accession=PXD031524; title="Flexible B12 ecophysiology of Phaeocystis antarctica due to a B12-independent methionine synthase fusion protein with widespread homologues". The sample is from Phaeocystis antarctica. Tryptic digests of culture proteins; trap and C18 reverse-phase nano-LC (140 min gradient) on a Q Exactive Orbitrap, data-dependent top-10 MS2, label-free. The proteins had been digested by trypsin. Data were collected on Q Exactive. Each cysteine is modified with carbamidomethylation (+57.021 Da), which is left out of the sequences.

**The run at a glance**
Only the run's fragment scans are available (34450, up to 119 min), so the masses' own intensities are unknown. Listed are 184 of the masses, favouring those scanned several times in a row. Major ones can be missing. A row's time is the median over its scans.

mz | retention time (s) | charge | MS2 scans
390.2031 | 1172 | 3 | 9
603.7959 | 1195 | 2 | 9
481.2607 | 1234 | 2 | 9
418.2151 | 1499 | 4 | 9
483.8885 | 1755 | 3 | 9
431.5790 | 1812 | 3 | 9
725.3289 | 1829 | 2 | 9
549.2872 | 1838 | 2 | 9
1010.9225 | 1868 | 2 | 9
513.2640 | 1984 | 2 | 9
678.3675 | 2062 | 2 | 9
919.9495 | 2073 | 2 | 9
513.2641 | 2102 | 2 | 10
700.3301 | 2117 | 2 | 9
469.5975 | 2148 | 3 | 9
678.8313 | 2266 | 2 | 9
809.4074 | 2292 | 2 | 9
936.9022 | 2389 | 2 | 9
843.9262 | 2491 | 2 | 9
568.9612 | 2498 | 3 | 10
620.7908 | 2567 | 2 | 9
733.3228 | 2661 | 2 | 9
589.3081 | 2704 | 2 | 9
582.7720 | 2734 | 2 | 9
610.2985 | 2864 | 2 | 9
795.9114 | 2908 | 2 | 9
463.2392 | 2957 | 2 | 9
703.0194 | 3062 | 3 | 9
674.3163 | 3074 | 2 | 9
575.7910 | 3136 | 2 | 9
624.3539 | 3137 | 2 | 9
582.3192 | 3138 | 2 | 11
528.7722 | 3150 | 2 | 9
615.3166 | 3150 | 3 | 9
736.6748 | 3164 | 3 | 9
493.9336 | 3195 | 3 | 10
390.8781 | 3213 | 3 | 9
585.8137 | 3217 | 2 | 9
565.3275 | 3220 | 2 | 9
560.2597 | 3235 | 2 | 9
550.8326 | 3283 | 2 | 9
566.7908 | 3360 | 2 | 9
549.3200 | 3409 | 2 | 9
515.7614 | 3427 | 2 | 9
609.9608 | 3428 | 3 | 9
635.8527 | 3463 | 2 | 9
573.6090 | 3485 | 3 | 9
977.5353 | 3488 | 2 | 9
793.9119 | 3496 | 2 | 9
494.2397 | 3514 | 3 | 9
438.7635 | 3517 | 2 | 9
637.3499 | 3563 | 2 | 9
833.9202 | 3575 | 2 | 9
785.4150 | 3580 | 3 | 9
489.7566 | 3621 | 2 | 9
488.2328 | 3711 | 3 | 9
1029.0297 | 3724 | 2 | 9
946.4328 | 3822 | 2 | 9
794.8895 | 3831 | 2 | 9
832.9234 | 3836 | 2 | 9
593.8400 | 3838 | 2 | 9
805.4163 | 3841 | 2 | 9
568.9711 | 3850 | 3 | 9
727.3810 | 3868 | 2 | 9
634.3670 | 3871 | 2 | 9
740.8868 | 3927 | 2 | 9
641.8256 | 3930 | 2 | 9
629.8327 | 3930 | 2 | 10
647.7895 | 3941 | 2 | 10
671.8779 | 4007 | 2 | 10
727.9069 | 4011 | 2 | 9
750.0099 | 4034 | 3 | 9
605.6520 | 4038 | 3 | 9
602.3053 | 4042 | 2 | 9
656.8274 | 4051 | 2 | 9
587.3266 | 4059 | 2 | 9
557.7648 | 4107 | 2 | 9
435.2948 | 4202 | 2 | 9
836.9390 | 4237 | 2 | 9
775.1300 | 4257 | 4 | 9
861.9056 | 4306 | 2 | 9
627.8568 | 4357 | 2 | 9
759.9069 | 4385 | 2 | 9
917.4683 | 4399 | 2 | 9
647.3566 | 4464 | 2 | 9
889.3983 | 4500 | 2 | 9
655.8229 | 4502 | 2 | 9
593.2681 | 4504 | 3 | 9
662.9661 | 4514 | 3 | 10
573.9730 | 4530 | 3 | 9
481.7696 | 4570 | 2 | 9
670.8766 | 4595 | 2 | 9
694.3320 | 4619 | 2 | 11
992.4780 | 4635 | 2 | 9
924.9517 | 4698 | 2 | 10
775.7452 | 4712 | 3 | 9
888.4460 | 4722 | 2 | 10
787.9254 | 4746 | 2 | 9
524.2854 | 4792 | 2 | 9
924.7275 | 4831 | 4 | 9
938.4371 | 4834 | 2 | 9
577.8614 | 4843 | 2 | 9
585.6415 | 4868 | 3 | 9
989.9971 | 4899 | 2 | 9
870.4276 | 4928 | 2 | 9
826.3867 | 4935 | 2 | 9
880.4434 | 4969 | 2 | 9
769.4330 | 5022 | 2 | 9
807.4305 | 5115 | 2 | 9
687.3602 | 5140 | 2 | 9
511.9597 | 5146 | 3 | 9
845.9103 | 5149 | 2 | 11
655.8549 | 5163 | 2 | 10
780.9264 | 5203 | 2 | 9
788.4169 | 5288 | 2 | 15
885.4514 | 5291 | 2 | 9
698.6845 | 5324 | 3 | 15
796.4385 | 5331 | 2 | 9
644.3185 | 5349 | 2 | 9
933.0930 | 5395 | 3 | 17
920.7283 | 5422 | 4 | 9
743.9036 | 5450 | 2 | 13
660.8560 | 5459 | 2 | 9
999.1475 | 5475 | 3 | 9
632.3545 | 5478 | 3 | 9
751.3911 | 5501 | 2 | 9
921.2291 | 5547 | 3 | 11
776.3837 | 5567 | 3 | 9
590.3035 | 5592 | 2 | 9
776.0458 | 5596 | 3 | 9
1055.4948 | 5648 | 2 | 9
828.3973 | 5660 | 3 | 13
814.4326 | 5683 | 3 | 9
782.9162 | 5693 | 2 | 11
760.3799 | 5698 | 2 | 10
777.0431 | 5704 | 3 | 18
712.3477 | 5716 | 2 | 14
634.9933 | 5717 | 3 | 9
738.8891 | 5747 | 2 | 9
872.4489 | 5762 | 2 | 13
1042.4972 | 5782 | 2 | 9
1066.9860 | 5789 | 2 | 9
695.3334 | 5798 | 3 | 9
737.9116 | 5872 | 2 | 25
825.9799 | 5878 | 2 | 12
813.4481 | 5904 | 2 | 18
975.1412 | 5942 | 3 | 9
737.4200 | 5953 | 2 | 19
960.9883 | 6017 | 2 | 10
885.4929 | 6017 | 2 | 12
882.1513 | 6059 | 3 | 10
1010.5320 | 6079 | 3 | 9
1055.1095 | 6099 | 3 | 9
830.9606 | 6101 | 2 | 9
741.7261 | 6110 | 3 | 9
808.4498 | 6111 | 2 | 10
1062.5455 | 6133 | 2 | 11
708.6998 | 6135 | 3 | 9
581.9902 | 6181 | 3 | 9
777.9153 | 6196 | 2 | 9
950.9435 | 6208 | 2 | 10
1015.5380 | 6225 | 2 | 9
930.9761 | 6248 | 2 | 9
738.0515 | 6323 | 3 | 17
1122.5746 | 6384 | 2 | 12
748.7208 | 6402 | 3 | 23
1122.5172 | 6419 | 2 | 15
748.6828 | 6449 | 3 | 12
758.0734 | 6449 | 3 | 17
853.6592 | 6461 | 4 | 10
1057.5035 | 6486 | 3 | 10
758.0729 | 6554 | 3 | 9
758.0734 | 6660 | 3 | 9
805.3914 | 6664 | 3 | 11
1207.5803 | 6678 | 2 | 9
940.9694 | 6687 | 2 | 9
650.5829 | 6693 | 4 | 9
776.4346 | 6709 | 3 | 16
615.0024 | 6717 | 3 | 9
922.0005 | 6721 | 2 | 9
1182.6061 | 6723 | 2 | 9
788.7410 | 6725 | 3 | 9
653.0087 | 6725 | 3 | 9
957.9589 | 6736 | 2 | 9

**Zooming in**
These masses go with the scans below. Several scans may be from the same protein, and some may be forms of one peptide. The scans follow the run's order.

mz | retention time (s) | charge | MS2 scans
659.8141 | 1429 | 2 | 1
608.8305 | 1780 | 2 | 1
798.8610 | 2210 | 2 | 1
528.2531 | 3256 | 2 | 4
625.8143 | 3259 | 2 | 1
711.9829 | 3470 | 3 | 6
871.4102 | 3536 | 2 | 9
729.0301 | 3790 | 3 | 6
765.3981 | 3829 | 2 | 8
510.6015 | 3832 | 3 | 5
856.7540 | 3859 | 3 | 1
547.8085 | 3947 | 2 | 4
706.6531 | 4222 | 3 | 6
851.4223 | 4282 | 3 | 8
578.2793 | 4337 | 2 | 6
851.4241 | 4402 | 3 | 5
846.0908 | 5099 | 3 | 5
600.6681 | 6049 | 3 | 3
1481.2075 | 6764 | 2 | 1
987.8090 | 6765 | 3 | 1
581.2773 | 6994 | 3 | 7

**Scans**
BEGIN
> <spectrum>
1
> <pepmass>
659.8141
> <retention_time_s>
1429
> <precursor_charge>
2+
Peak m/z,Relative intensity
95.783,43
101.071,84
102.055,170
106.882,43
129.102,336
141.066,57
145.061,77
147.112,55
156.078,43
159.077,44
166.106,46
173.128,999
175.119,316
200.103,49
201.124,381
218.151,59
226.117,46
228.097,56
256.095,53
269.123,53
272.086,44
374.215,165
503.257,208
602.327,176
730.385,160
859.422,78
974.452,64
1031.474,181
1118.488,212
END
Candidates: {"SLSGDEQVEAQR": 0.99}
Labelled peaks:
* 101.071 = imm(Q)
* 102.055 = imm(E)
* 145.061 = internal SG
* 173.128 = a2
* 175.119 = y1
* 200.103 = internal AQ
* 201.124 = b2
* 374.215 = y3
* 503.257 = y4
* 602.327 = y5
* 730.385 = y6
* 859.422 = y7
* 974.452 = y8
* 1031.474 = y9

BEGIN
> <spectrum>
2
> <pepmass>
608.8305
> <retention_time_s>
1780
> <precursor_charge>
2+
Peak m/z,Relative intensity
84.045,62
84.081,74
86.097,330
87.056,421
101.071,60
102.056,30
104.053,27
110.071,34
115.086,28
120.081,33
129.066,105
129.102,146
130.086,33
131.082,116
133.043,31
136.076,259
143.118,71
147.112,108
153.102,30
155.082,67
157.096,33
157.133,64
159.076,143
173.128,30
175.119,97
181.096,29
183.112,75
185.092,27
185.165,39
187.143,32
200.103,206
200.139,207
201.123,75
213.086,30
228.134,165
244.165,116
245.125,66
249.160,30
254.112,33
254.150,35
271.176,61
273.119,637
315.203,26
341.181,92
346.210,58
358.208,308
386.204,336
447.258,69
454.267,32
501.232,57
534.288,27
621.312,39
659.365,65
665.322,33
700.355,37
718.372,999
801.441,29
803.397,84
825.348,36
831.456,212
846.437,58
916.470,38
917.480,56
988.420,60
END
Candidates: {"SANIIPSSTGAAK": 0.99}
Labelled peaks:
* 84.081 = imm(K-NH3)
* 86.097 = imm(L/I)
* 87.056 = imm(N)
* 101.071 = internal GA-CO
* 129.066 = internal GA
* 129.102 = y1-H2O
* 130.086 = y1-NH3
* 131.082 = a2
* 147.112 = y1
* 157.096 = internal PS-CO
* 159.076 = b2
* 185.092 = internal PS
* 200.103 = internal GAA
* 200.139 = y2-H2O
* 201.123 = y2-NH3
* 228.134 = internal NI
* 245.125 = a3
* 271.176 = y3-H2O
* 273.119 = b3
* 346.210 = y4
* 358.208 = a4
* 386.204 = b4
* 447.258 = y5
* 501.232 = internal PSSTGA
* 534.288 = y6
* 621.312 = y7
* 700.355 = y8-H2O
* 718.372 = y8
* 831.456 = y9

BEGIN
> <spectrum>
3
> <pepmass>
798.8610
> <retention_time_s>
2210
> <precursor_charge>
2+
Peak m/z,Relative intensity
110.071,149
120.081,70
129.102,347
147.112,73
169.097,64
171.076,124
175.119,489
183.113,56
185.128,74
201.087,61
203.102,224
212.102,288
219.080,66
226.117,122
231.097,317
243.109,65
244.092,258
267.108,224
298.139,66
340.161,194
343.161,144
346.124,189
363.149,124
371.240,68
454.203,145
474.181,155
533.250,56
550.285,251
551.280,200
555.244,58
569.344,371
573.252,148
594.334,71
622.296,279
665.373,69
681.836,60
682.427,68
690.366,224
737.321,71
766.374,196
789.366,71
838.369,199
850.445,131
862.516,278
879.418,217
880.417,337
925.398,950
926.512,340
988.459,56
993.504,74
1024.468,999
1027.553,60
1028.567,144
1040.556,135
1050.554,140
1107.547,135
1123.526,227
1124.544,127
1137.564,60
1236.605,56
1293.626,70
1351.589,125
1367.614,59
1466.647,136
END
Candidates: {"TEDQVVSTDFQGDR": 0.99}
Labelled peaks:
* 120.081 = imm(F)
* 175.119 = y1
* 203.102 = a2
* 231.097 = b2
* 343.161 = internal DQV
* 346.124 = b3
* 454.203 = y8-H2O²⁺
* 474.181 = b4
* 555.244 = b5-H2O
* 573.252 = b5
* 622.296 = y5
* 737.321 = y6
* 838.369 = y7
* 925.398 = y8
* 1024.468 = y9
* 1123.526 = y10

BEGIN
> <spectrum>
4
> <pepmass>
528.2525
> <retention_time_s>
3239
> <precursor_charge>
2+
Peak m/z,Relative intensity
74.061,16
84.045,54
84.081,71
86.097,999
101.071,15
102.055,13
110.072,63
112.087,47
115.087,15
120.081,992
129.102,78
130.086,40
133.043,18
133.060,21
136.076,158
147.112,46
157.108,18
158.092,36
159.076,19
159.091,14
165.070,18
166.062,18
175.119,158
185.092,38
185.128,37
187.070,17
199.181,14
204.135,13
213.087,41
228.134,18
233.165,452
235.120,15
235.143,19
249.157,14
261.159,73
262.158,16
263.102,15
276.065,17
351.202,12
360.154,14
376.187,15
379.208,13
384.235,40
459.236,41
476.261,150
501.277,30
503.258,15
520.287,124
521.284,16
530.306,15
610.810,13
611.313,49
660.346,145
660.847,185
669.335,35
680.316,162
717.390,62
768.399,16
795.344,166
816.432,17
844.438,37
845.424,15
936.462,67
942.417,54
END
Candidates: {"LFDCPTFR": 0.99}
Labelled peaks:
* 74.061 = imm(T)
* 86.097 = imm(L/I)
* 112.087 = imm(R-NH3)
* 120.081 = imm(F)
* 133.043 = imm(C(cam))
* 157.108 = y1-H2O
* 158.092 = y1-NH3
* 175.119 = y1
* 233.165 = a2
* 261.159 = b2
* 263.102 = internal FD
* 276.065 = internal DC
* 376.187 = b3
* 503.258 = y4-NH3
* 520.287 = y4
* 680.316 = y5
* 795.344 = y6
* 942.417 = y7

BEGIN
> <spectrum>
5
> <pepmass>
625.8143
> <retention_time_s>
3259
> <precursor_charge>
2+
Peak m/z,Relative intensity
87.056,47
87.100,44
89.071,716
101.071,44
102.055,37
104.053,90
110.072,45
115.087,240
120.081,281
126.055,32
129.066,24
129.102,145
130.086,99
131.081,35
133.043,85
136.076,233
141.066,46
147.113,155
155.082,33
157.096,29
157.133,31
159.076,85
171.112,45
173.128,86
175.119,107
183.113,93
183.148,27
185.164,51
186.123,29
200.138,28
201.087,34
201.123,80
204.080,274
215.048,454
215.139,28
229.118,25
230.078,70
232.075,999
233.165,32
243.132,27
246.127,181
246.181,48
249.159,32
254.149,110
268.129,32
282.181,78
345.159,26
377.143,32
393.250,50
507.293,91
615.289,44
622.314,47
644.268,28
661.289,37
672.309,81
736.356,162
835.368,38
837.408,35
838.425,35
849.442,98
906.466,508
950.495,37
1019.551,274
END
Candidates: {"ACIGLNDNFVK": 0.99}
Labelled peaks:
* 87.056 = imm(N)
* 120.081 = imm(F)
* 129.102 = y1-H2O
* 130.086 = y1-NH3
* 133.043 = imm(C(cam))
* 147.113 = y1
* 171.112 = internal IG
* 204.080 = a2
* 230.078 = internal ND
* 232.075 = b2
* 246.181 = y2
* 345.159 = b3
* 377.143 = internal DNF
* 393.250 = y3
* 507.293 = y4
* 622.314 = y5
* 736.356 = y6
* 849.442 = y7
* 906.466 = y8
* 1019.551 = y9

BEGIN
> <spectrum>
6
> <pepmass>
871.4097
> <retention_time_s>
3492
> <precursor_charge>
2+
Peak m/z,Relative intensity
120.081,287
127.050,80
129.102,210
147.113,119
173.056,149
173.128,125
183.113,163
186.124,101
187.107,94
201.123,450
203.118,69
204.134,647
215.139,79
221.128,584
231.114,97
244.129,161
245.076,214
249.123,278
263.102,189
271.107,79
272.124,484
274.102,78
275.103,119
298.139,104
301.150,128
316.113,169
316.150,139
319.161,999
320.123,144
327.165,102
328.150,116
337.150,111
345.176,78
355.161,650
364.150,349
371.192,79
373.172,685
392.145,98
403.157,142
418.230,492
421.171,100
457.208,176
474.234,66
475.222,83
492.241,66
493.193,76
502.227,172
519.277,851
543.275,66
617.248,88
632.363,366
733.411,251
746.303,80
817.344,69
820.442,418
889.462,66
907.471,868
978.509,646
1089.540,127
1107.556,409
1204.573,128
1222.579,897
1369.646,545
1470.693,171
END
Candidates: {"GDVTFDEASSTLTVDGK": 0.99}
Labelled peaks:
* 120.081 = imm(F)
* 129.102 = y1-H2O
* 147.113 = y1
* 173.056 = b2
* 173.128 = internal VT-CO
* 183.113 = internal VT-H2O
* 186.124 = y2-H2O
* 187.107 = y2-NH3
* 201.123 = internal VT
* 204.134 = y2
* 215.139 = internal TL
* 221.128 = internal TF-CO
* 231.114 = internal TF-H2O
* 244.129 = a3
* 245.076 = internal DE
* 249.123 = internal TF
* 263.102 = internal FD
* 272.124 = b3
* 298.139 = internal DVT-H2O
* 301.150 = y3-H2O
* 316.113 = internal DEA
* 316.150 = internal DVT
* 319.161 = y3
* 345.176 = a4
* 355.161 = b4-H2O
* 364.150 = internal TFD
* 373.172 = b4
* 392.145 = internal FDE
* 418.230 = y4
* 493.193 = internal TFDE
* 502.227 = b5-H2O
* 519.277 = y5
* 632.363 = y6
* 733.411 = y7
* 746.303 = b7-H2O
* 817.344 = b8-H2O
* 820.442 = y8
* 889.462 = y9-H2O
* 907.471 = y9
* 978.509 = y10
* 1089.540 = y11-H2O
* 1107.556 = y11
* 1204.573 = y12-H2O
* 1222.579 = y12
* 1369.646 = y13
* 1470.693 = y14

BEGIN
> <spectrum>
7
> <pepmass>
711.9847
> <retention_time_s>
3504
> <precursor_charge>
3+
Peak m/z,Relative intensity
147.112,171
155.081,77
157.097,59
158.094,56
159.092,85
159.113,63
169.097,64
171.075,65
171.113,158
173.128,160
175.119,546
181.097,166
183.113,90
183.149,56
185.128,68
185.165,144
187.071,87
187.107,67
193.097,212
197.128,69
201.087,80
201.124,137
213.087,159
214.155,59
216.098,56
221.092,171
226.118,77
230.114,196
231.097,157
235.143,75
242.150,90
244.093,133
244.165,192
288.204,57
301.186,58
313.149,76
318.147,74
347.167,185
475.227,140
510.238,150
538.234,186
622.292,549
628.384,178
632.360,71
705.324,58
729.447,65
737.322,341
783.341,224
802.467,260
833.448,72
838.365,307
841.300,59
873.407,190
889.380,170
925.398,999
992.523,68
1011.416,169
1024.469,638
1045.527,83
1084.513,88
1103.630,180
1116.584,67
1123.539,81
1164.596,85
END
Compared with scan 3, the neutral mass is about 537.22 Da heavier. Shared peaks include scan 3's y1, y5, y6, y7, y8, y9 and y10. Shifted by that mass: scan 3's b4 to 1011.416 (b9 here).
Candidates: {"GIM[Oxidation]GYTEDQVVSTDFQGDR": 0.99}
Labelled peaks:
* 158.094 = y1-NH3
* 159.113 = internal VS-CO
* 169.097 = internal VS-H2O
* 171.113 = b2
* 175.119 = y1
* 187.107 = internal VS
* 193.097 = internal GY-CO
* 213.087 = internal TE-H2O
* 216.098 = internal DQ-CO
* 221.092 = internal GY
* 231.097 = internal TE
* 244.093 = internal DQ
* 318.147 = b3
* 347.167 = y3
* 475.227 = y4
* 510.238 = a5
* 538.234 = b5
* 622.292 = y5
* 737.322 = y6
* 838.365 = y7
* 925.398 = y8
* 1011.416 = b9
* 1024.469 = y9
* 1123.539 = y10

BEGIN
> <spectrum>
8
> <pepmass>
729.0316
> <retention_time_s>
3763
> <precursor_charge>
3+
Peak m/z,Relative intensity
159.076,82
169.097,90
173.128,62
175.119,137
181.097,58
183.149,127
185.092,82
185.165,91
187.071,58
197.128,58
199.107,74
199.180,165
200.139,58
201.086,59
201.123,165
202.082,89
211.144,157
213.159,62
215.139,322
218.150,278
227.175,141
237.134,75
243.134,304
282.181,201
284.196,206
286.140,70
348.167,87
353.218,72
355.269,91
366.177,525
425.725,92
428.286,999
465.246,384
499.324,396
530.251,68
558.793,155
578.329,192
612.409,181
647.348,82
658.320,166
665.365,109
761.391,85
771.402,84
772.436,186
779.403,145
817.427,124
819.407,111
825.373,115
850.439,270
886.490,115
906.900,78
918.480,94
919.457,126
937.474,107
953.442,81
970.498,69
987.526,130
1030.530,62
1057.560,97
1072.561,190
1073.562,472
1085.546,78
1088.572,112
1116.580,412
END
Candidates: {"DIHVLSNASCTTNCLAPLAK": 0.99}
Labelled peaks:
* 159.076 = internal AS
* 169.097 = internal AP
* 183.149 = internal PL-CO
* 185.165 = internal VL-CO
* 200.139 = y2-H2O
* 201.123 = a2
* 202.082 = internal SN
* 211.144 = internal PL
* 213.159 = internal VL
* 218.150 = y2
* 237.134 = internal HV
* 282.181 = internal LAP
* 348.167 = b3-H2O
* 353.218 = internal APLA
* 366.177 = b3
* 425.725 = b8²⁺
* 428.286 = y4
* 465.246 = b4
* 499.324 = y5
* 578.329 = b5
* 612.409 = y6
* 647.348 = b6-H2O
* 665.365 = b6
* 761.391 = b7-H2O
* 772.436 = y7
* 779.403 = b7
* 850.439 = b8
* 919.457 = b9-H2O
* 937.474 = b9
* 970.498 = y9-NH3
* 987.526 = y9
* 1088.572 = y10

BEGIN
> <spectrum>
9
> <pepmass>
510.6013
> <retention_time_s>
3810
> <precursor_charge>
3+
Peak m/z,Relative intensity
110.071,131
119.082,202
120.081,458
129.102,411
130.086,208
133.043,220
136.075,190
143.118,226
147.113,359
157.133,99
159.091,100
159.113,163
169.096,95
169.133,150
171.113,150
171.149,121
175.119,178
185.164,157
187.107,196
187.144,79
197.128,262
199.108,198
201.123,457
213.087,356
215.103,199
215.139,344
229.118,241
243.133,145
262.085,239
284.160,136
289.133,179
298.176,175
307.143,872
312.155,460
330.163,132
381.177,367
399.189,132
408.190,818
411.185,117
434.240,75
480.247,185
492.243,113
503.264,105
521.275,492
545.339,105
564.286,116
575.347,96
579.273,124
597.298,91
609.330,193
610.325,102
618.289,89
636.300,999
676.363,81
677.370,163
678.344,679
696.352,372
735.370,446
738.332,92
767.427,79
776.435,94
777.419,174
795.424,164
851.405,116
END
Candidates: {"VPTPDVSVVDLTCK": 0.99}
Labelled peaks:
* 129.102 = y1-H2O
* 130.086 = y1-NH3
* 133.043 = imm(C(cam))
* 147.113 = y1
* 159.113 = internal VS-CO
* 169.096 = internal VS-H2O
* 169.133 = a2
* 171.113 = internal PT-CO
* 187.107 = internal VS
* 187.144 = internal LT-CO
* 197.128 = b2
* 199.108 = internal PT
* 201.123 = internal DL-CO
* 213.087 = internal PD
* 215.103 = internal DV
* 215.139 = internal LT
* 229.118 = internal DL
* 262.085 = internal TC
* 289.133 = y2-H2O
* 298.176 = b3
* 307.143 = y2
* 312.155 = internal PDV
* 330.163 = internal DLT
* 399.189 = internal PDVS
* 408.190 = y3
* 411.185 = internal PTPD
* 492.243 = b5-H2O
* 503.264 = y4-H2O
* 521.275 = y4
* 618.289 = y5-H2O
* 636.300 = y5
* 678.344 = b7-H2O
* 696.352 = b7
* 735.370 = y6
* 767.427 = a8
* 777.419 = b8-H2O
* 795.424 = b8

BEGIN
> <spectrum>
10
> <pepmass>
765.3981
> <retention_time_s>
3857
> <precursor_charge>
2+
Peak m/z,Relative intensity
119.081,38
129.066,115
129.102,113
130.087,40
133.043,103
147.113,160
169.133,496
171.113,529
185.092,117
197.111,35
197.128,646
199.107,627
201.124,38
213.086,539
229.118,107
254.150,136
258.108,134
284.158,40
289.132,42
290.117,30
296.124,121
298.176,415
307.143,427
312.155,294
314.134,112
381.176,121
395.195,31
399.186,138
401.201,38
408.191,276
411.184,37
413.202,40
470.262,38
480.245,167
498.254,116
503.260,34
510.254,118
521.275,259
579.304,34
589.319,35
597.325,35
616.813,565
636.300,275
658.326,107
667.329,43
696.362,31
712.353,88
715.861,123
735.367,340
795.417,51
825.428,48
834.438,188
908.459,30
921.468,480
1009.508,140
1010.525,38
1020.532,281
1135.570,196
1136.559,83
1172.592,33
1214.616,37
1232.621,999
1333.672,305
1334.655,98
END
The same neutral mass as scan 9, in a different charge state. The peaks in common include that scan's b7, b8, y1, y2, y3, y4, y5 and y6.
Candidates: {"VPTPDVSVVDLTCK": 0.99}
Labelled peaks:
* 129.102 = y1-H2O
* 130.087 = y1-NH3
* 133.043 = imm(C(cam))
* 147.113 = y1
* 169.133 = a2
* 171.113 = internal PT-CO
* 185.092 = internal PD-CO
* 197.128 = b2
* 199.107 = internal PT
* 201.124 = internal DL-CO
* 213.086 = internal PD
* 229.118 = internal DL
* 289.132 = y2-H2O
* 290.117 = y2-NH3
* 296.124 = internal TPD-H2O
* 298.176 = b3
* 307.143 = y2
* 312.155 = internal PDV
* 314.134 = internal TPD
* 399.186 = internal PDVS
* 401.201 = internal DVSV
* 408.191 = y3
* 411.184 = internal PTPD
* 413.202 = internal TPDV
* 498.254 = internal PDVSV
* 503.260 = y4-H2O
* 510.254 = b5
* 521.275 = y4
* 597.325 = internal PDVSVV
* 616.813 = y11²⁺
* 636.300 = y5
* 658.326 = y12-H2O²⁺
* 667.329 = y12²⁺
* 696.362 = b7
* 715.861 = y13²⁺
* 735.367 = y6
* 795.417 = b8
* 834.438 = y7
* 921.468 = y8
* 1009.508 = b10
* 1020.532 = y9
* 1135.570 = y10
* 1214.616 = y11-H2O
* 1232.621 = y11
* 1333.672 = y12

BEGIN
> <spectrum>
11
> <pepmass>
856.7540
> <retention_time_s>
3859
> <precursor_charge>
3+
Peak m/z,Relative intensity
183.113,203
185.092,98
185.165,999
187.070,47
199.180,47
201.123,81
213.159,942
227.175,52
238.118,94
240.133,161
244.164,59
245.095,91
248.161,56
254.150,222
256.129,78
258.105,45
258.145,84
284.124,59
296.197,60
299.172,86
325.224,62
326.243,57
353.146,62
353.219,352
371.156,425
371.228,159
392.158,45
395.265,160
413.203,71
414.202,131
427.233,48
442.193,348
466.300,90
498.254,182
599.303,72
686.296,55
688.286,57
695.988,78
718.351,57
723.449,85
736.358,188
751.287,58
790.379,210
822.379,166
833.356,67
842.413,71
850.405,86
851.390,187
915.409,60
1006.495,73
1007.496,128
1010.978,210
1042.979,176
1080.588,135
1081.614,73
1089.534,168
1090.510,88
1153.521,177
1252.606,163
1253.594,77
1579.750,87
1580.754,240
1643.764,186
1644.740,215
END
Candidates: {"VIISAPSADAPM[Oxidation]FVM[Oxidation]GVNHTSYTK": 0.99}
Labelled peaks:
* 183.113 = internal IS-H2O
* 185.092 = internal PS
* 185.165 = a2
* 187.070 = internal AD
* 199.180 = internal II-CO
* 201.123 = internal IS
* 213.159 = b2
* 227.175 = internal II
* 238.118 = internal SAP-H2O
* 245.095 = internal PM[Oxidation]
* 248.161 = y2
* 256.129 = internal SAP
* 284.124 = internal DAP
* 326.243 = b3
* 371.156 = internal PSAD
* 395.265 = b4-H2O
* 442.193 = internal PSADA
* 466.300 = b5-H2O
* 498.254 = y4
* 599.303 = y5
* 718.351 = y6-H2O
* 736.358 = y6
* 790.379 = y14-CH4SO²⁺
* 822.379 = y14²⁺
* 850.405 = y7
* 915.409 = y16²⁺
* 1006.495 = y9
* 1010.978 = y19-CH4SO²⁺
* 1042.979 = y19²⁺
* 1089.534 = y10-CH4SO
* 1153.521 = y10
* 1252.606 = y11
* 1579.750 = y14-CH4SO
* 1643.764 = y14

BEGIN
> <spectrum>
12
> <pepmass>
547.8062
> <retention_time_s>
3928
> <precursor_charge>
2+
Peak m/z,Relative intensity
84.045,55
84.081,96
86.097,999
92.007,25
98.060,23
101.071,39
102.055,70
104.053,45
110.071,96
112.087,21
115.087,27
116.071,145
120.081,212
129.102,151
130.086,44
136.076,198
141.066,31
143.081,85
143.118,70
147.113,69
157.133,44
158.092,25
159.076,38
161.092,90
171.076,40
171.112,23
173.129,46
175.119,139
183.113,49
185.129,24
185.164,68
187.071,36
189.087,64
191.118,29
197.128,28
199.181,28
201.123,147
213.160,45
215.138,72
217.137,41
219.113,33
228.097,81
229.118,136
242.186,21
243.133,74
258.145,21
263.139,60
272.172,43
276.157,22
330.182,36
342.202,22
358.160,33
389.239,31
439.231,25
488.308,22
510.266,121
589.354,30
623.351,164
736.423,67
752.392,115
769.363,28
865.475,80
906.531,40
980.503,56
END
Candidates: {"STGIFTVIEK": 0.98}
Labelled peaks:
* 84.045 = imm(E-H2O)
* 84.081 = imm(K-NH3)
* 86.097 = imm(L/I)
* 102.055 = imm(E)
* 120.081 = imm(F)
* 129.102 = y1-H2O
* 130.086 = y1-NH3
* 147.113 = y1
* 161.092 = a2
* 171.076 = b2-H2O
* 189.087 = b2
* 228.097 = b3-H2O
* 258.145 = y2-H2O
* 276.157 = y2
* 342.202 = internal VIE
* 389.239 = y3
* 488.308 = y4
* 589.354 = y5
* 736.423 = y6
* 906.531 = y8

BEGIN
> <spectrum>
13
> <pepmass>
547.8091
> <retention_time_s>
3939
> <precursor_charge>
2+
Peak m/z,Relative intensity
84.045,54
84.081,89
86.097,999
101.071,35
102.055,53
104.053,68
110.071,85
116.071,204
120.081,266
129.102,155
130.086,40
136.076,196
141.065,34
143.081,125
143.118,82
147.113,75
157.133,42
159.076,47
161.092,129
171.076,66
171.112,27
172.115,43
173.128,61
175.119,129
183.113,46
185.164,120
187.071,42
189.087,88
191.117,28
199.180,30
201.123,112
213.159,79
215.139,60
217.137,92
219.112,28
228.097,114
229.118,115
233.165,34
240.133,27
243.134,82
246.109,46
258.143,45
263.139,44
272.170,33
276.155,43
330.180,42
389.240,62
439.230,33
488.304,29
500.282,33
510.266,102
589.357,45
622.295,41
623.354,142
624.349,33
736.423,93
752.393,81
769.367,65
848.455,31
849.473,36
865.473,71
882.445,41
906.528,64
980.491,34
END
Same precursor as scan 12 and at about the same time. Shared peaks include scan 12's b2, y1, y2, y3, y4, y5, y6 and y8.
Candidates: {"STGIFTVIEK": 0.99}
Labelled peaks:
* 84.045 = imm(E-H2O)
* 84.081 = imm(K-NH3)
* 86.097 = imm(L/I)
* 102.055 = imm(E)
* 120.081 = imm(F)
* 129.102 = y1-H2O
* 130.086 = y1-NH3
* 141.065 = internal TG-H2O
* 143.118 = internal GI-CO
* 147.113 = y1
* 159.076 = internal TG
* 161.092 = a2
* 171.076 = b2-H2O
* 171.112 = internal GI
* 173.128 = internal TV-CO
* 183.113 = internal TV-H2O
* 185.164 = internal VI-CO
* 189.087 = b2
* 201.123 = internal TV
* 213.159 = internal VI
* 215.139 = internal IE-CO
* 228.097 = b3-H2O
* 243.134 = internal IE
* 246.109 = b3
* 258.143 = y2-H2O
* 276.155 = y2
* 389.240 = y3
* 488.304 = y4
* 589.357 = y5
* 736.423 = y6
* 906.528 = y8

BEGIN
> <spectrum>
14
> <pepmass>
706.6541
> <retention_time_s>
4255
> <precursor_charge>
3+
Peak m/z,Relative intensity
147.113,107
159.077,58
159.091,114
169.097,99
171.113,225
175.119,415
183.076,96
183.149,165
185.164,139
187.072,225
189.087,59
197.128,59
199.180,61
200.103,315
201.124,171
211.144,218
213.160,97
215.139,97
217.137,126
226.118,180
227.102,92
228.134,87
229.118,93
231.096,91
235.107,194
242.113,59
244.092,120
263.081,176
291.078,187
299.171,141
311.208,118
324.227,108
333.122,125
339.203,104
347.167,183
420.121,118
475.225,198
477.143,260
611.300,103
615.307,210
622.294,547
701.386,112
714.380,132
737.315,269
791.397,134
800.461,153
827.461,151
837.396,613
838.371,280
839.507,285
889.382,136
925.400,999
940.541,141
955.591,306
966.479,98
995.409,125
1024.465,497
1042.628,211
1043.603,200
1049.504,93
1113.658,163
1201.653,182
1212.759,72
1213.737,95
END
Against scan 7, this peptide measures about 15.99 Da lighter. Recurring here: that scan's y1, y3, y4, y5, y6, y7, y8 and y9. Moved by the same mass: scan 7's b9 to 995.409.
Candidates: {"GIMGYTEDQVVSTDFQGDR": 0.99}
Labelled peaks:
* 171.113 = b2
* 175.119 = y1
* 347.167 = y3
* 475.225 = y4
* 622.294 = y5
* 737.315 = y6
* 838.371 = y7
* 925.400 = y8
* 995.409 = b9
* 1024.465 = y9

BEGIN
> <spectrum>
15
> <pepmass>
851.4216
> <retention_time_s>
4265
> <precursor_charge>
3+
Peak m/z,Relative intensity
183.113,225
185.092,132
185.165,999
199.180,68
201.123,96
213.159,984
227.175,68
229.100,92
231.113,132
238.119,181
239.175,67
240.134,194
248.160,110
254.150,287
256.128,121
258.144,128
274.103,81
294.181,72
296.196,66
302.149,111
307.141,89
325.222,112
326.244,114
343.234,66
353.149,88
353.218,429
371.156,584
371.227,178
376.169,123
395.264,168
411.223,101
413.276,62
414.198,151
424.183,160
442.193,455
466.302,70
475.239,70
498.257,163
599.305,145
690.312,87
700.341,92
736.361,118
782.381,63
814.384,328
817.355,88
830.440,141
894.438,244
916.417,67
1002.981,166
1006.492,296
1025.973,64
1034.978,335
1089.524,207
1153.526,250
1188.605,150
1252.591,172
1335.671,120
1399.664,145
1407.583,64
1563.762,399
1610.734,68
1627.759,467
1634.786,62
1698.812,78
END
Relative to scan 11, this peptide measures about 16.00 Da lighter. Recurring here: that scan's b3, y2, y4, y5, y6, y9, y10 and y11. Moved by the same mass, divided by the ion's charge: that scan's y14 to 1627.759, y14²⁺ to 814.384, y19²⁺ to 1034.978.
Candidates: {"VIISAPSADAPMFVM[Oxidation]GVNHTSYTK": 0.99}
Labelled peaks:
* 183.113 = internal IS-H2O
* 185.092 = internal PS
* 185.165 = a2
* 199.180 = internal II-CO
* 201.123 = internal IS
* 213.159 = b2
* 227.175 = internal II
* 229.100 = internal PM
* 238.119 = internal SAP-H2O
* 248.160 = y2
* 256.128 = internal SAP
* 274.103 = internal SAD
* 326.244 = b3
* 371.156 = internal PSAD
* 376.169 = internal PMF
* 395.264 = b4-H2O
* 411.223 = y3
* 413.276 = b4
* 442.193 = internal PSADA
* 466.302 = b5-H2O
* 475.239 = y8²⁺
* 498.257 = y4
* 599.305 = y5
* 700.341 = y12²⁺
* 736.361 = y6
* 782.381 = y14-CH4SO²⁺
* 814.384 = y14²⁺
* 1002.981 = y19-CH4SO²⁺
* 1006.492 = y9
* 1025.973 = y19-H2O²⁺
* 1034.978 = y19²⁺
* 1089.524 = y10-CH4SO
* 1153.526 = y10
* 1188.605 = y11-CH4SO
* 1252.591 = y11
* 1335.671 = y12-CH4SO
* 1399.664 = y12
* 1563.762 = y14-CH4SO
* 1610.734 = y14-NH3
* 1627.759 = y14
* 1698.812 = y15

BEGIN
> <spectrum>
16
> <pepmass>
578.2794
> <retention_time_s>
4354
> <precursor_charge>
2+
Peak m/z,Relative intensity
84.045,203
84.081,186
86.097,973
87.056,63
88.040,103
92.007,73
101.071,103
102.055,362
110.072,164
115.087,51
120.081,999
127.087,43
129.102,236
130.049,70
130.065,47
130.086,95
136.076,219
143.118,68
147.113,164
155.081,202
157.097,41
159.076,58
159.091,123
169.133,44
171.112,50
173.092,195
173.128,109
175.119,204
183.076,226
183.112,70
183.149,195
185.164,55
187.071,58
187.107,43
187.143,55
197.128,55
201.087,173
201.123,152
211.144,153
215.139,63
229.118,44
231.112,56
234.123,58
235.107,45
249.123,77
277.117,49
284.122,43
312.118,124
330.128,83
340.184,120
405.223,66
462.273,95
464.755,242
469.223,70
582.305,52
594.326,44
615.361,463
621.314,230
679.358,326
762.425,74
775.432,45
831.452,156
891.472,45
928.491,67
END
Candidates: {"EAEFPLFM[Oxidation]R": 0.99}
Labelled peaks:
* 84.045 = imm(E-H2O)
* 86.097 = imm(L/I)
* 102.055 = a1
* 120.081 = imm(F)
* 173.092 = a2
* 175.119 = y1
* 183.076 = b2-H2O
* 183.149 = internal PL-CO
* 201.087 = b2
* 211.144 = internal PL
* 249.123 = internal EF-CO
* 277.117 = internal EF
* 312.118 = b3-H2O
* 330.128 = b3
* 340.184 = y5²⁺
* 405.223 = y3-CH4SO
* 469.223 = y3
* 582.305 = y4
* 615.361 = y5-CH4SO
* 679.358 = y5
* 762.425 = y6-CH4SO
* 891.472 = y7-CH4SO

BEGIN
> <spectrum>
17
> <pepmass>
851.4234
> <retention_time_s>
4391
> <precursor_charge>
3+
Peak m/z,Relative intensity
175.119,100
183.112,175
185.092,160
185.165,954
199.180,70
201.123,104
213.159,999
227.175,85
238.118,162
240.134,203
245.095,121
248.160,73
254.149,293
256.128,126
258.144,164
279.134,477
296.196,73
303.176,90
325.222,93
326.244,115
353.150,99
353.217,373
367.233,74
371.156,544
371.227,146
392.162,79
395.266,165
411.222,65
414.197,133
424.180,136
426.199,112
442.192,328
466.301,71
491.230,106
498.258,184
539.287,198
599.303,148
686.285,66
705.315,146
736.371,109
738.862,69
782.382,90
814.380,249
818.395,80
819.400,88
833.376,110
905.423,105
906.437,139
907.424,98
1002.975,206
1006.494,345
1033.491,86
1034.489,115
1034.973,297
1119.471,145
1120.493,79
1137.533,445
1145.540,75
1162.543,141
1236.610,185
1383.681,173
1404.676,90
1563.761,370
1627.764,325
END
The same precursor as scan 15, but 2 min later. A modification may sit on another residue here, which would move the fragments between the two sites. Recurring here: scan 15's y3, y4, y5, y6, y9, y14, y14²⁺ and y19²⁺.
Candidates: {"VIISAPSADAPM[Oxidation]FVMGVNHTSYTK": 0.99}
Labelled peaks:
* 183.112 = internal IS-H2O
* 185.092 = internal PS
* 185.165 = a2
* 199.180 = internal II-CO
* 201.123 = internal IS
* 213.159 = b2
* 227.175 = internal II
* 238.118 = internal SAP-H2O
* 245.095 = internal PM[Oxidation]
* 248.160 = y2
* 256.128 = internal SAP
* 326.244 = b3
* 371.156 = internal PSAD
* 392.162 = internal PM[Oxidation]F
* 395.266 = b4-H2O
* 411.222 = y3
* 442.192 = internal PSADA
* 466.301 = b5-H2O
* 491.230 = internal PM[Oxidation]FV
* 498.258 = y4
* 599.303 = y5
* 736.371 = y6
* 782.382 = y14-CH4SO²⁺
* 814.380 = y14²⁺
* 818.395 = y23³⁺
* 833.376 = y7-NH3
* 907.424 = y16²⁺
* 1002.975 = y19-CH4SO²⁺
* 1006.494 = y9
* 1034.973 = y19²⁺
* 1120.493 = y10-NH3
* 1137.533 = y10
* 1236.610 = y11
* 1383.681 = y12
* 1563.761 = y14-CH4SO
* 1627.764 = y14

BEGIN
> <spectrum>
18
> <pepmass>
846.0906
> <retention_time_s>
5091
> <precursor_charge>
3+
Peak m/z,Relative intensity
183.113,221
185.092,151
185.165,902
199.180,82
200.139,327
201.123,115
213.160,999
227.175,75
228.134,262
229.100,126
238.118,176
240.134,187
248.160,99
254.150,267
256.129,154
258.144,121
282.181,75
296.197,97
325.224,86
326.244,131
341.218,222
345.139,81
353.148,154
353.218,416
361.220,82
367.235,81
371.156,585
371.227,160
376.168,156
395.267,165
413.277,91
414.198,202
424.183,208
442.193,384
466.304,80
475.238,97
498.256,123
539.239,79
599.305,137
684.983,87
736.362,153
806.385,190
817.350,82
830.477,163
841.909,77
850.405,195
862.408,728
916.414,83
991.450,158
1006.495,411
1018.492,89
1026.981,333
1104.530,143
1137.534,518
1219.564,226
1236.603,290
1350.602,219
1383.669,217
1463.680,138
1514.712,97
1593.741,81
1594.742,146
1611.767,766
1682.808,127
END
Compared with scan 15, this peptide measures about 15.99 Da lighter. Shared peaks include scan 15's b3, b4, y2, y4, y5, y6, y8²⁺ and y9. Moved by the same mass, divided by the ion's charge: scan 15's y10 to 1137.534, y11 to 1236.603, y12 to 1383.669, y14 to 1611.767, y14²⁺ to 806.385.
Candidates: {"VIISAPSADAPMFVMGVNHTSYTK": 0.99}
Labelled peaks:
* 183.113 = internal IS-H2O
* 185.092 = internal PS
* 185.165 = a2
* 199.180 = internal II-CO
* 201.123 = internal IS
* 213.160 = b2
* 227.175 = internal II
* 229.100 = internal PM
* 238.118 = internal SAP-H2O
* 248.160 = y2
* 256.129 = internal SAP
* 326.244 = b3
* 345.139 = internal SADA
* 371.156 = internal PSAD
* 376.168 = internal PMF
* 395.267 = b4-H2O
* 413.277 = b4
* 442.193 = internal PSADA
* 466.304 = b5-H2O
* 475.238 = y8²⁺
* 498.256 = y4
* 599.305 = y5
* 736.362 = y6
* 806.385 = y14²⁺
* 841.909 = y15²⁺
* 850.405 = y7
* 1006.495 = y9
* 1026.981 = y19²⁺
* 1137.534 = y10
* 1236.603 = y11
* 1383.669 = y12
* 1514.712 = y13
* 1593.741 = y14-H2O
* 1594.742 = y14-NH3
* 1611.767 = y14
* 1682.808 = y15
Probably mixed in: NILMDLEPGTMDSVR (2+), giving b2 228.134, b3 341.218, y3 361.220, y8 862.408, y9 991.450, y10 1104.530, y11 1219.564, y12 1350.602, y13 1463.680

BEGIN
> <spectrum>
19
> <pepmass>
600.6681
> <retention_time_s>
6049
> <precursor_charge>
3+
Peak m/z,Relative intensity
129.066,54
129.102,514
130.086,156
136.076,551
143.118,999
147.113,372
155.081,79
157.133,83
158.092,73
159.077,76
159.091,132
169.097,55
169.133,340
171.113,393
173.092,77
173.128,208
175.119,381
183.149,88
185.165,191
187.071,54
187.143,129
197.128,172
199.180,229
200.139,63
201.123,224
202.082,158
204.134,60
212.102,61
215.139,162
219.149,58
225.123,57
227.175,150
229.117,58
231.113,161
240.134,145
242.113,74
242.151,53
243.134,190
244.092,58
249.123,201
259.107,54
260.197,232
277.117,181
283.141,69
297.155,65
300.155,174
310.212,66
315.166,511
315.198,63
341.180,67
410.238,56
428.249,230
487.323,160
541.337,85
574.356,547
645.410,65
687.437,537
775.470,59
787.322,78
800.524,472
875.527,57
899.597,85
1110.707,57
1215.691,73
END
Candidates: {"GIEFENGGPVLISNLIK": 0.99}
Labelled peaks:
* 129.102 = y1-H2O
* 130.086 = y1-NH3
* 143.118 = a2
* 147.113 = y1
* 171.113 = b2
* 187.143 = y3²⁺
* 212.102 = internal GGP
* 260.197 = y2
* 297.155 = internal ISN-H2O
* 300.155 = b3
* 310.212 = internal PVL
* 315.166 = internal ISN
* 428.249 = internal LISN
* 487.323 = y4
* 574.356 = y5
* 687.437 = y6
* 787.322 = b8-NH3
* 800.524 = y7
* 899.597 = y8

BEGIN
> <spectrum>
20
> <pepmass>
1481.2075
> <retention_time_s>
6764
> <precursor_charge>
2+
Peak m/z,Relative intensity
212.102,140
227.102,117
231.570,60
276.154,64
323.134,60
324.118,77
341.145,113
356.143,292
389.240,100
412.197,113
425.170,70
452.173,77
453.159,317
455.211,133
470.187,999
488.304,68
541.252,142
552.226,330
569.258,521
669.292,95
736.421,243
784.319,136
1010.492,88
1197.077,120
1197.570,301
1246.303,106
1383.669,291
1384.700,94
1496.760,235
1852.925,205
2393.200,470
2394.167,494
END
Compared with scan 13, the neutral mass is about 1866.80 Da heavier. Shared peaks include that scan's y2, y3, y4 and y6.
Candidates: {"NPEEVPWGAEGADIICESTGIFTVIEK": 0.90}
Labelled peaks:
* 212.102 = b2
* 227.102 = internal PE
* 276.154 = y2
* 323.134 = b3-H2O
* 324.118 = b3-NH3
* 341.145 = b3
* 356.143 = internal PEE
* 389.240 = y3
* 412.197 = internal PWGA
* 452.173 = b4-H2O
* 453.159 = b4-NH3
* 455.211 = internal PEEV
* 470.187 = b4
* 488.304 = y4
* 552.226 = b5-NH3
* 569.258 = b5
* 736.421 = y6
* 1197.077 = y22²⁺
* 1197.570 = y22²⁺ isotope
* 1383.669 = y12
* 1496.760 = y13
* 1852.925 = y17

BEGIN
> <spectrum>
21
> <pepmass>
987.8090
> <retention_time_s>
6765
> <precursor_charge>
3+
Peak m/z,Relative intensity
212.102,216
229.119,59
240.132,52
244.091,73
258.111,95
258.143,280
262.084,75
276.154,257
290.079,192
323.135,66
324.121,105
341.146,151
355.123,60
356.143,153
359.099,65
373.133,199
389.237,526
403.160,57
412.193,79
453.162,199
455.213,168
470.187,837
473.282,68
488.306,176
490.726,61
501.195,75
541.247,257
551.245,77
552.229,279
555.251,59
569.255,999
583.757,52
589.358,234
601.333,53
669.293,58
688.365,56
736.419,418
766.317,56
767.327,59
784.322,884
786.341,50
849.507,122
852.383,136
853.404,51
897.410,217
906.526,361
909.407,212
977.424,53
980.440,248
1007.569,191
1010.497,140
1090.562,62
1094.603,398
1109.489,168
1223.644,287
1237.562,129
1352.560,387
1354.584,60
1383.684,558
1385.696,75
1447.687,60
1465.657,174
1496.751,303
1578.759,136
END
Same neutral mass as scan 20, at another charge and at about the same time. Shared peaks include that scan's b4, b5, y2, y3, y4, y6, y12 and y13.
Candidates: {"NPEEVPWGAEGADIICESTGIFTVIEK": 0.99}
Labelled peaks:
* 212.102 = b2
* 229.119 = internal EV
* 244.091 = internal GAD
* 258.143 = y2-H2O
* 262.084 = internal CE-CO
* 276.154 = y2
* 290.079 = internal CE
* 323.135 = b3-H2O
* 324.121 = b3-NH3
* 341.146 = b3
* 356.143 = internal PEE
* 373.133 = internal EGAD
* 389.237 = y3
* 412.193 = internal PWGA
* 453.162 = b4-NH3
* 455.213 = internal PEEV
* 470.187 = b4
* 488.306 = y4
* 551.245 = b5-H2O
* 552.229 = b5-NH3
* 569.255 = b5
* 589.358 = y5
* 736.419 = y6
* 849.507 = y7
* 852.383 = b7
* 906.526 = y8
* 909.407 = b8
* 980.440 = b9
* 1007.569 = y9
* 1094.603 = y10
* 1109.489 = b10
* 1223.644 = y11
* 1237.562 = b12
* 1352.560 = b13
* 1383.684 = y12
* 1465.657 = b14
* 1496.751 = y13
* 1578.759 = b15

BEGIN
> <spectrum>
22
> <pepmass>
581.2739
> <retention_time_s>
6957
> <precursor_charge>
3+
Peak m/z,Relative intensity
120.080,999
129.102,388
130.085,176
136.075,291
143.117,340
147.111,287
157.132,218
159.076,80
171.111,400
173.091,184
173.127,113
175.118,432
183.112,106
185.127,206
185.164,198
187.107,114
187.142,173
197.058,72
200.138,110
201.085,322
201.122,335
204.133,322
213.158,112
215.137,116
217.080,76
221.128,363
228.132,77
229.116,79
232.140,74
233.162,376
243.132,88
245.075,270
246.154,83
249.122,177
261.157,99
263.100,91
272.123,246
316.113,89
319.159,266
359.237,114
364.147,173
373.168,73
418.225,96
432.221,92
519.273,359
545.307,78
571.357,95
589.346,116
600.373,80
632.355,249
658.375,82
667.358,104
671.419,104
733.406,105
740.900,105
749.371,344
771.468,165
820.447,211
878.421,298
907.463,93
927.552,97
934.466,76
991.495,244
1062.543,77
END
The same neutral mass as scan 6, in a different charge state, but 58 min later. Recurring here: scan 6's y2, y3, y4, y5, y6, y7, y8 and y9.
Candidates: {"GDVTFDEASSTLTVDGK": 0.99}
Labelled peaks:
* 120.080 = imm(F)
* 129.102 = y1-H2O
* 130.085 = y1-NH3
* 147.111 = y1
* 187.107 = y2-NH3
* 204.133 = y2
* 272.123 = b3
* 316.113 = internal DEA
* 319.159 = y3
* 364.147 = internal TFD
* 373.168 = b4
* 418.225 = y4
* 519.273 = y5
* 632.355 = y6
* 733.406 = y7
* 820.447 = y8
* 907.463 = y9

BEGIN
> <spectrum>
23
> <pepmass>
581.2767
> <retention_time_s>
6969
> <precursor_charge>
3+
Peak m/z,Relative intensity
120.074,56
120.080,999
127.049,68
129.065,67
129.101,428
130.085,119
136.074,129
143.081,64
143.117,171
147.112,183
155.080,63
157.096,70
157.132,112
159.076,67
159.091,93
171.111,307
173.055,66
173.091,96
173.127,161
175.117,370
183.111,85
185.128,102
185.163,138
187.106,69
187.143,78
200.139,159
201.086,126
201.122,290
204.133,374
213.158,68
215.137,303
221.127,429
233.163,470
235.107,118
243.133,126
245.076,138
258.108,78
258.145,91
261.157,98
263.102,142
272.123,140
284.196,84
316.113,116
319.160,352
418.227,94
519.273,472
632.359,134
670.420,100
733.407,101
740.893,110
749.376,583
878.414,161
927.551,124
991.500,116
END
The same neutral mass as scan 6, at another charge, but 58 min later. Shared peaks include that scan's b3, y1, y2, y3, y4, y5, y6 and y7.
Candidates: {"GDVTFDEASSTLTVDGK": 0.99}
Labelled peaks:
* 120.080 = imm(F)
* 129.101 = y1-H2O
* 130.085 = y1-NH3
* 147.112 = y1
* 173.055 = b2
* 187.106 = y2-NH3
* 204.133 = y2
* 272.123 = b3
* 316.113 = internal DEA
* 319.160 = y3
* 418.227 = y4
* 519.273 = y5
* 632.359 = y6
* 733.407 = y7

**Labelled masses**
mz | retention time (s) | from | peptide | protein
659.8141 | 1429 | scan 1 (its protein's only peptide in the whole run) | SLSGDEQVEAQR | Uncharacterized protein (A0A7S0NG03) (rests on one peptide)
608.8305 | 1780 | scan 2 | SANIIPSSTGAAK | a variant or close relative of Glyceraldehyde-3-phosphate dehydrogenase (A0A7S0ELY2)
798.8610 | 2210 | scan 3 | TEDQVVSTDFQGDR | Glyceraldehyde-3-phosphate dehydrogenase (A0A7S0ELY2)
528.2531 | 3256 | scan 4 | LFDCPTFR | Glycerol-3-phosphate dehydrogenase [NAD(+)] (A0A7S0EXZ6)
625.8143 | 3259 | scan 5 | ACIGLNDNFVK | Glyceraldehyde-3-phosphate dehydrogenase (A0A7S0ELY2)
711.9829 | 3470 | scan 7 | GIM[Oxidation]GYTEDQVVSTDFQGDR | Glyceraldehyde-3-phosphate dehydrogenase (A0A7S0ELY2)
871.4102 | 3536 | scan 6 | GDVTFDEASSTLTVDGK | Glyceraldehyde-3-phosphate dehydrogenase (A0A7S0ELY2)
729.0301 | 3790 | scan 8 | DIHVLSNASCTTNCLAPLAK | Glyceraldehyde-3-phosphate dehydrogenase (A0A7S0ELY2)
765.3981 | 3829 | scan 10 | VPTPDVSVVDLTCK | Glyceraldehyde-3-phosphate dehydrogenase (A0A7S0ELY2)
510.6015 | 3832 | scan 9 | VPTPDVSVVDLTCK | Glyceraldehyde-3-phosphate dehydrogenase (A0A7S0ELY2)
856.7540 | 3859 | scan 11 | VIISAPSADAPM[Oxidation]FVM[Oxidation]GVNHTSYTK | Glyceraldehyde-3-phosphate dehydrogenase (A0A7S0ELY2)
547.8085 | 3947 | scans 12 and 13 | STGIFTVIEK | Glyceraldehyde-3-phosphate dehydrogenase (A0A7S0ELY2)
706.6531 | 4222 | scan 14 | GIMGYTEDQVVSTDFQGDR | Glyceraldehyde-3-phosphate dehydrogenase (A0A7S0ELY2)
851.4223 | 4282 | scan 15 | VIISAPSADAPMFVM[Oxidation]GVNHTSYTK | Glyceraldehyde-3-phosphate dehydrogenase (A0A7S0ELY2)
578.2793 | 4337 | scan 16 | EAEFPLFM[Oxidation]R | Glycerol-3-phosphate dehydrogenase [NAD(+)] (A0A7S0EXZ6)
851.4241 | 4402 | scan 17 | VIISAPSADAPM[Oxidation]FVMGVNHTSYTK | Glyceraldehyde-3-phosphate dehydrogenase (A0A7S0ELY2)
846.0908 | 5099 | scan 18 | VIISAPSADAPMFVMGVNHTSYTK | Glyceraldehyde-3-phosphate dehydrogenase (A0A7S0ELY2)
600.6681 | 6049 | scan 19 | GIEFENGGPVLISNLIK | Glycerol-3-phosphate dehydrogenase [NAD(+)] (A0A7S0EXZ6)
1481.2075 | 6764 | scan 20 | NPEEVPWGAEGADIICESTGIFTVIEK | Glyceraldehyde-3-phosphate dehydrogenase (A0A7S0ELY2)
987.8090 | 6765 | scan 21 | NPEEVPWGAEGADIICESTGIFTVIEK | Glyceraldehyde-3-phosphate dehydrogenase (A0A7S0ELY2)
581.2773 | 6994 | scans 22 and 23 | GDVTFDEASSTLTVDGK | Glyceraldehyde-3-phosphate dehydrogenase (A0A7S0ELY2)

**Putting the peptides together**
- Scans 2, 3, 5, 6, 7, 8, 9, 10, 11, 12, 13, 14, 15, 17, 18, 20, 21, 22 and 23: 10 peptides of Glyceraldehyde-3-phosphate dehydrogenase (PANT1444_LOCUS10261, A0A7S0ELY2) or of its close relatives.
- Scans 4, 16 and 19: 3 peptides of Glycerol-3-phosphate dehydrogenase [NAD(+)] (PANT1444_LOCUS14173, A0A7S0EXZ6). These scans cover residues 147-163, 207-214 and 342-350 of its 367 residues.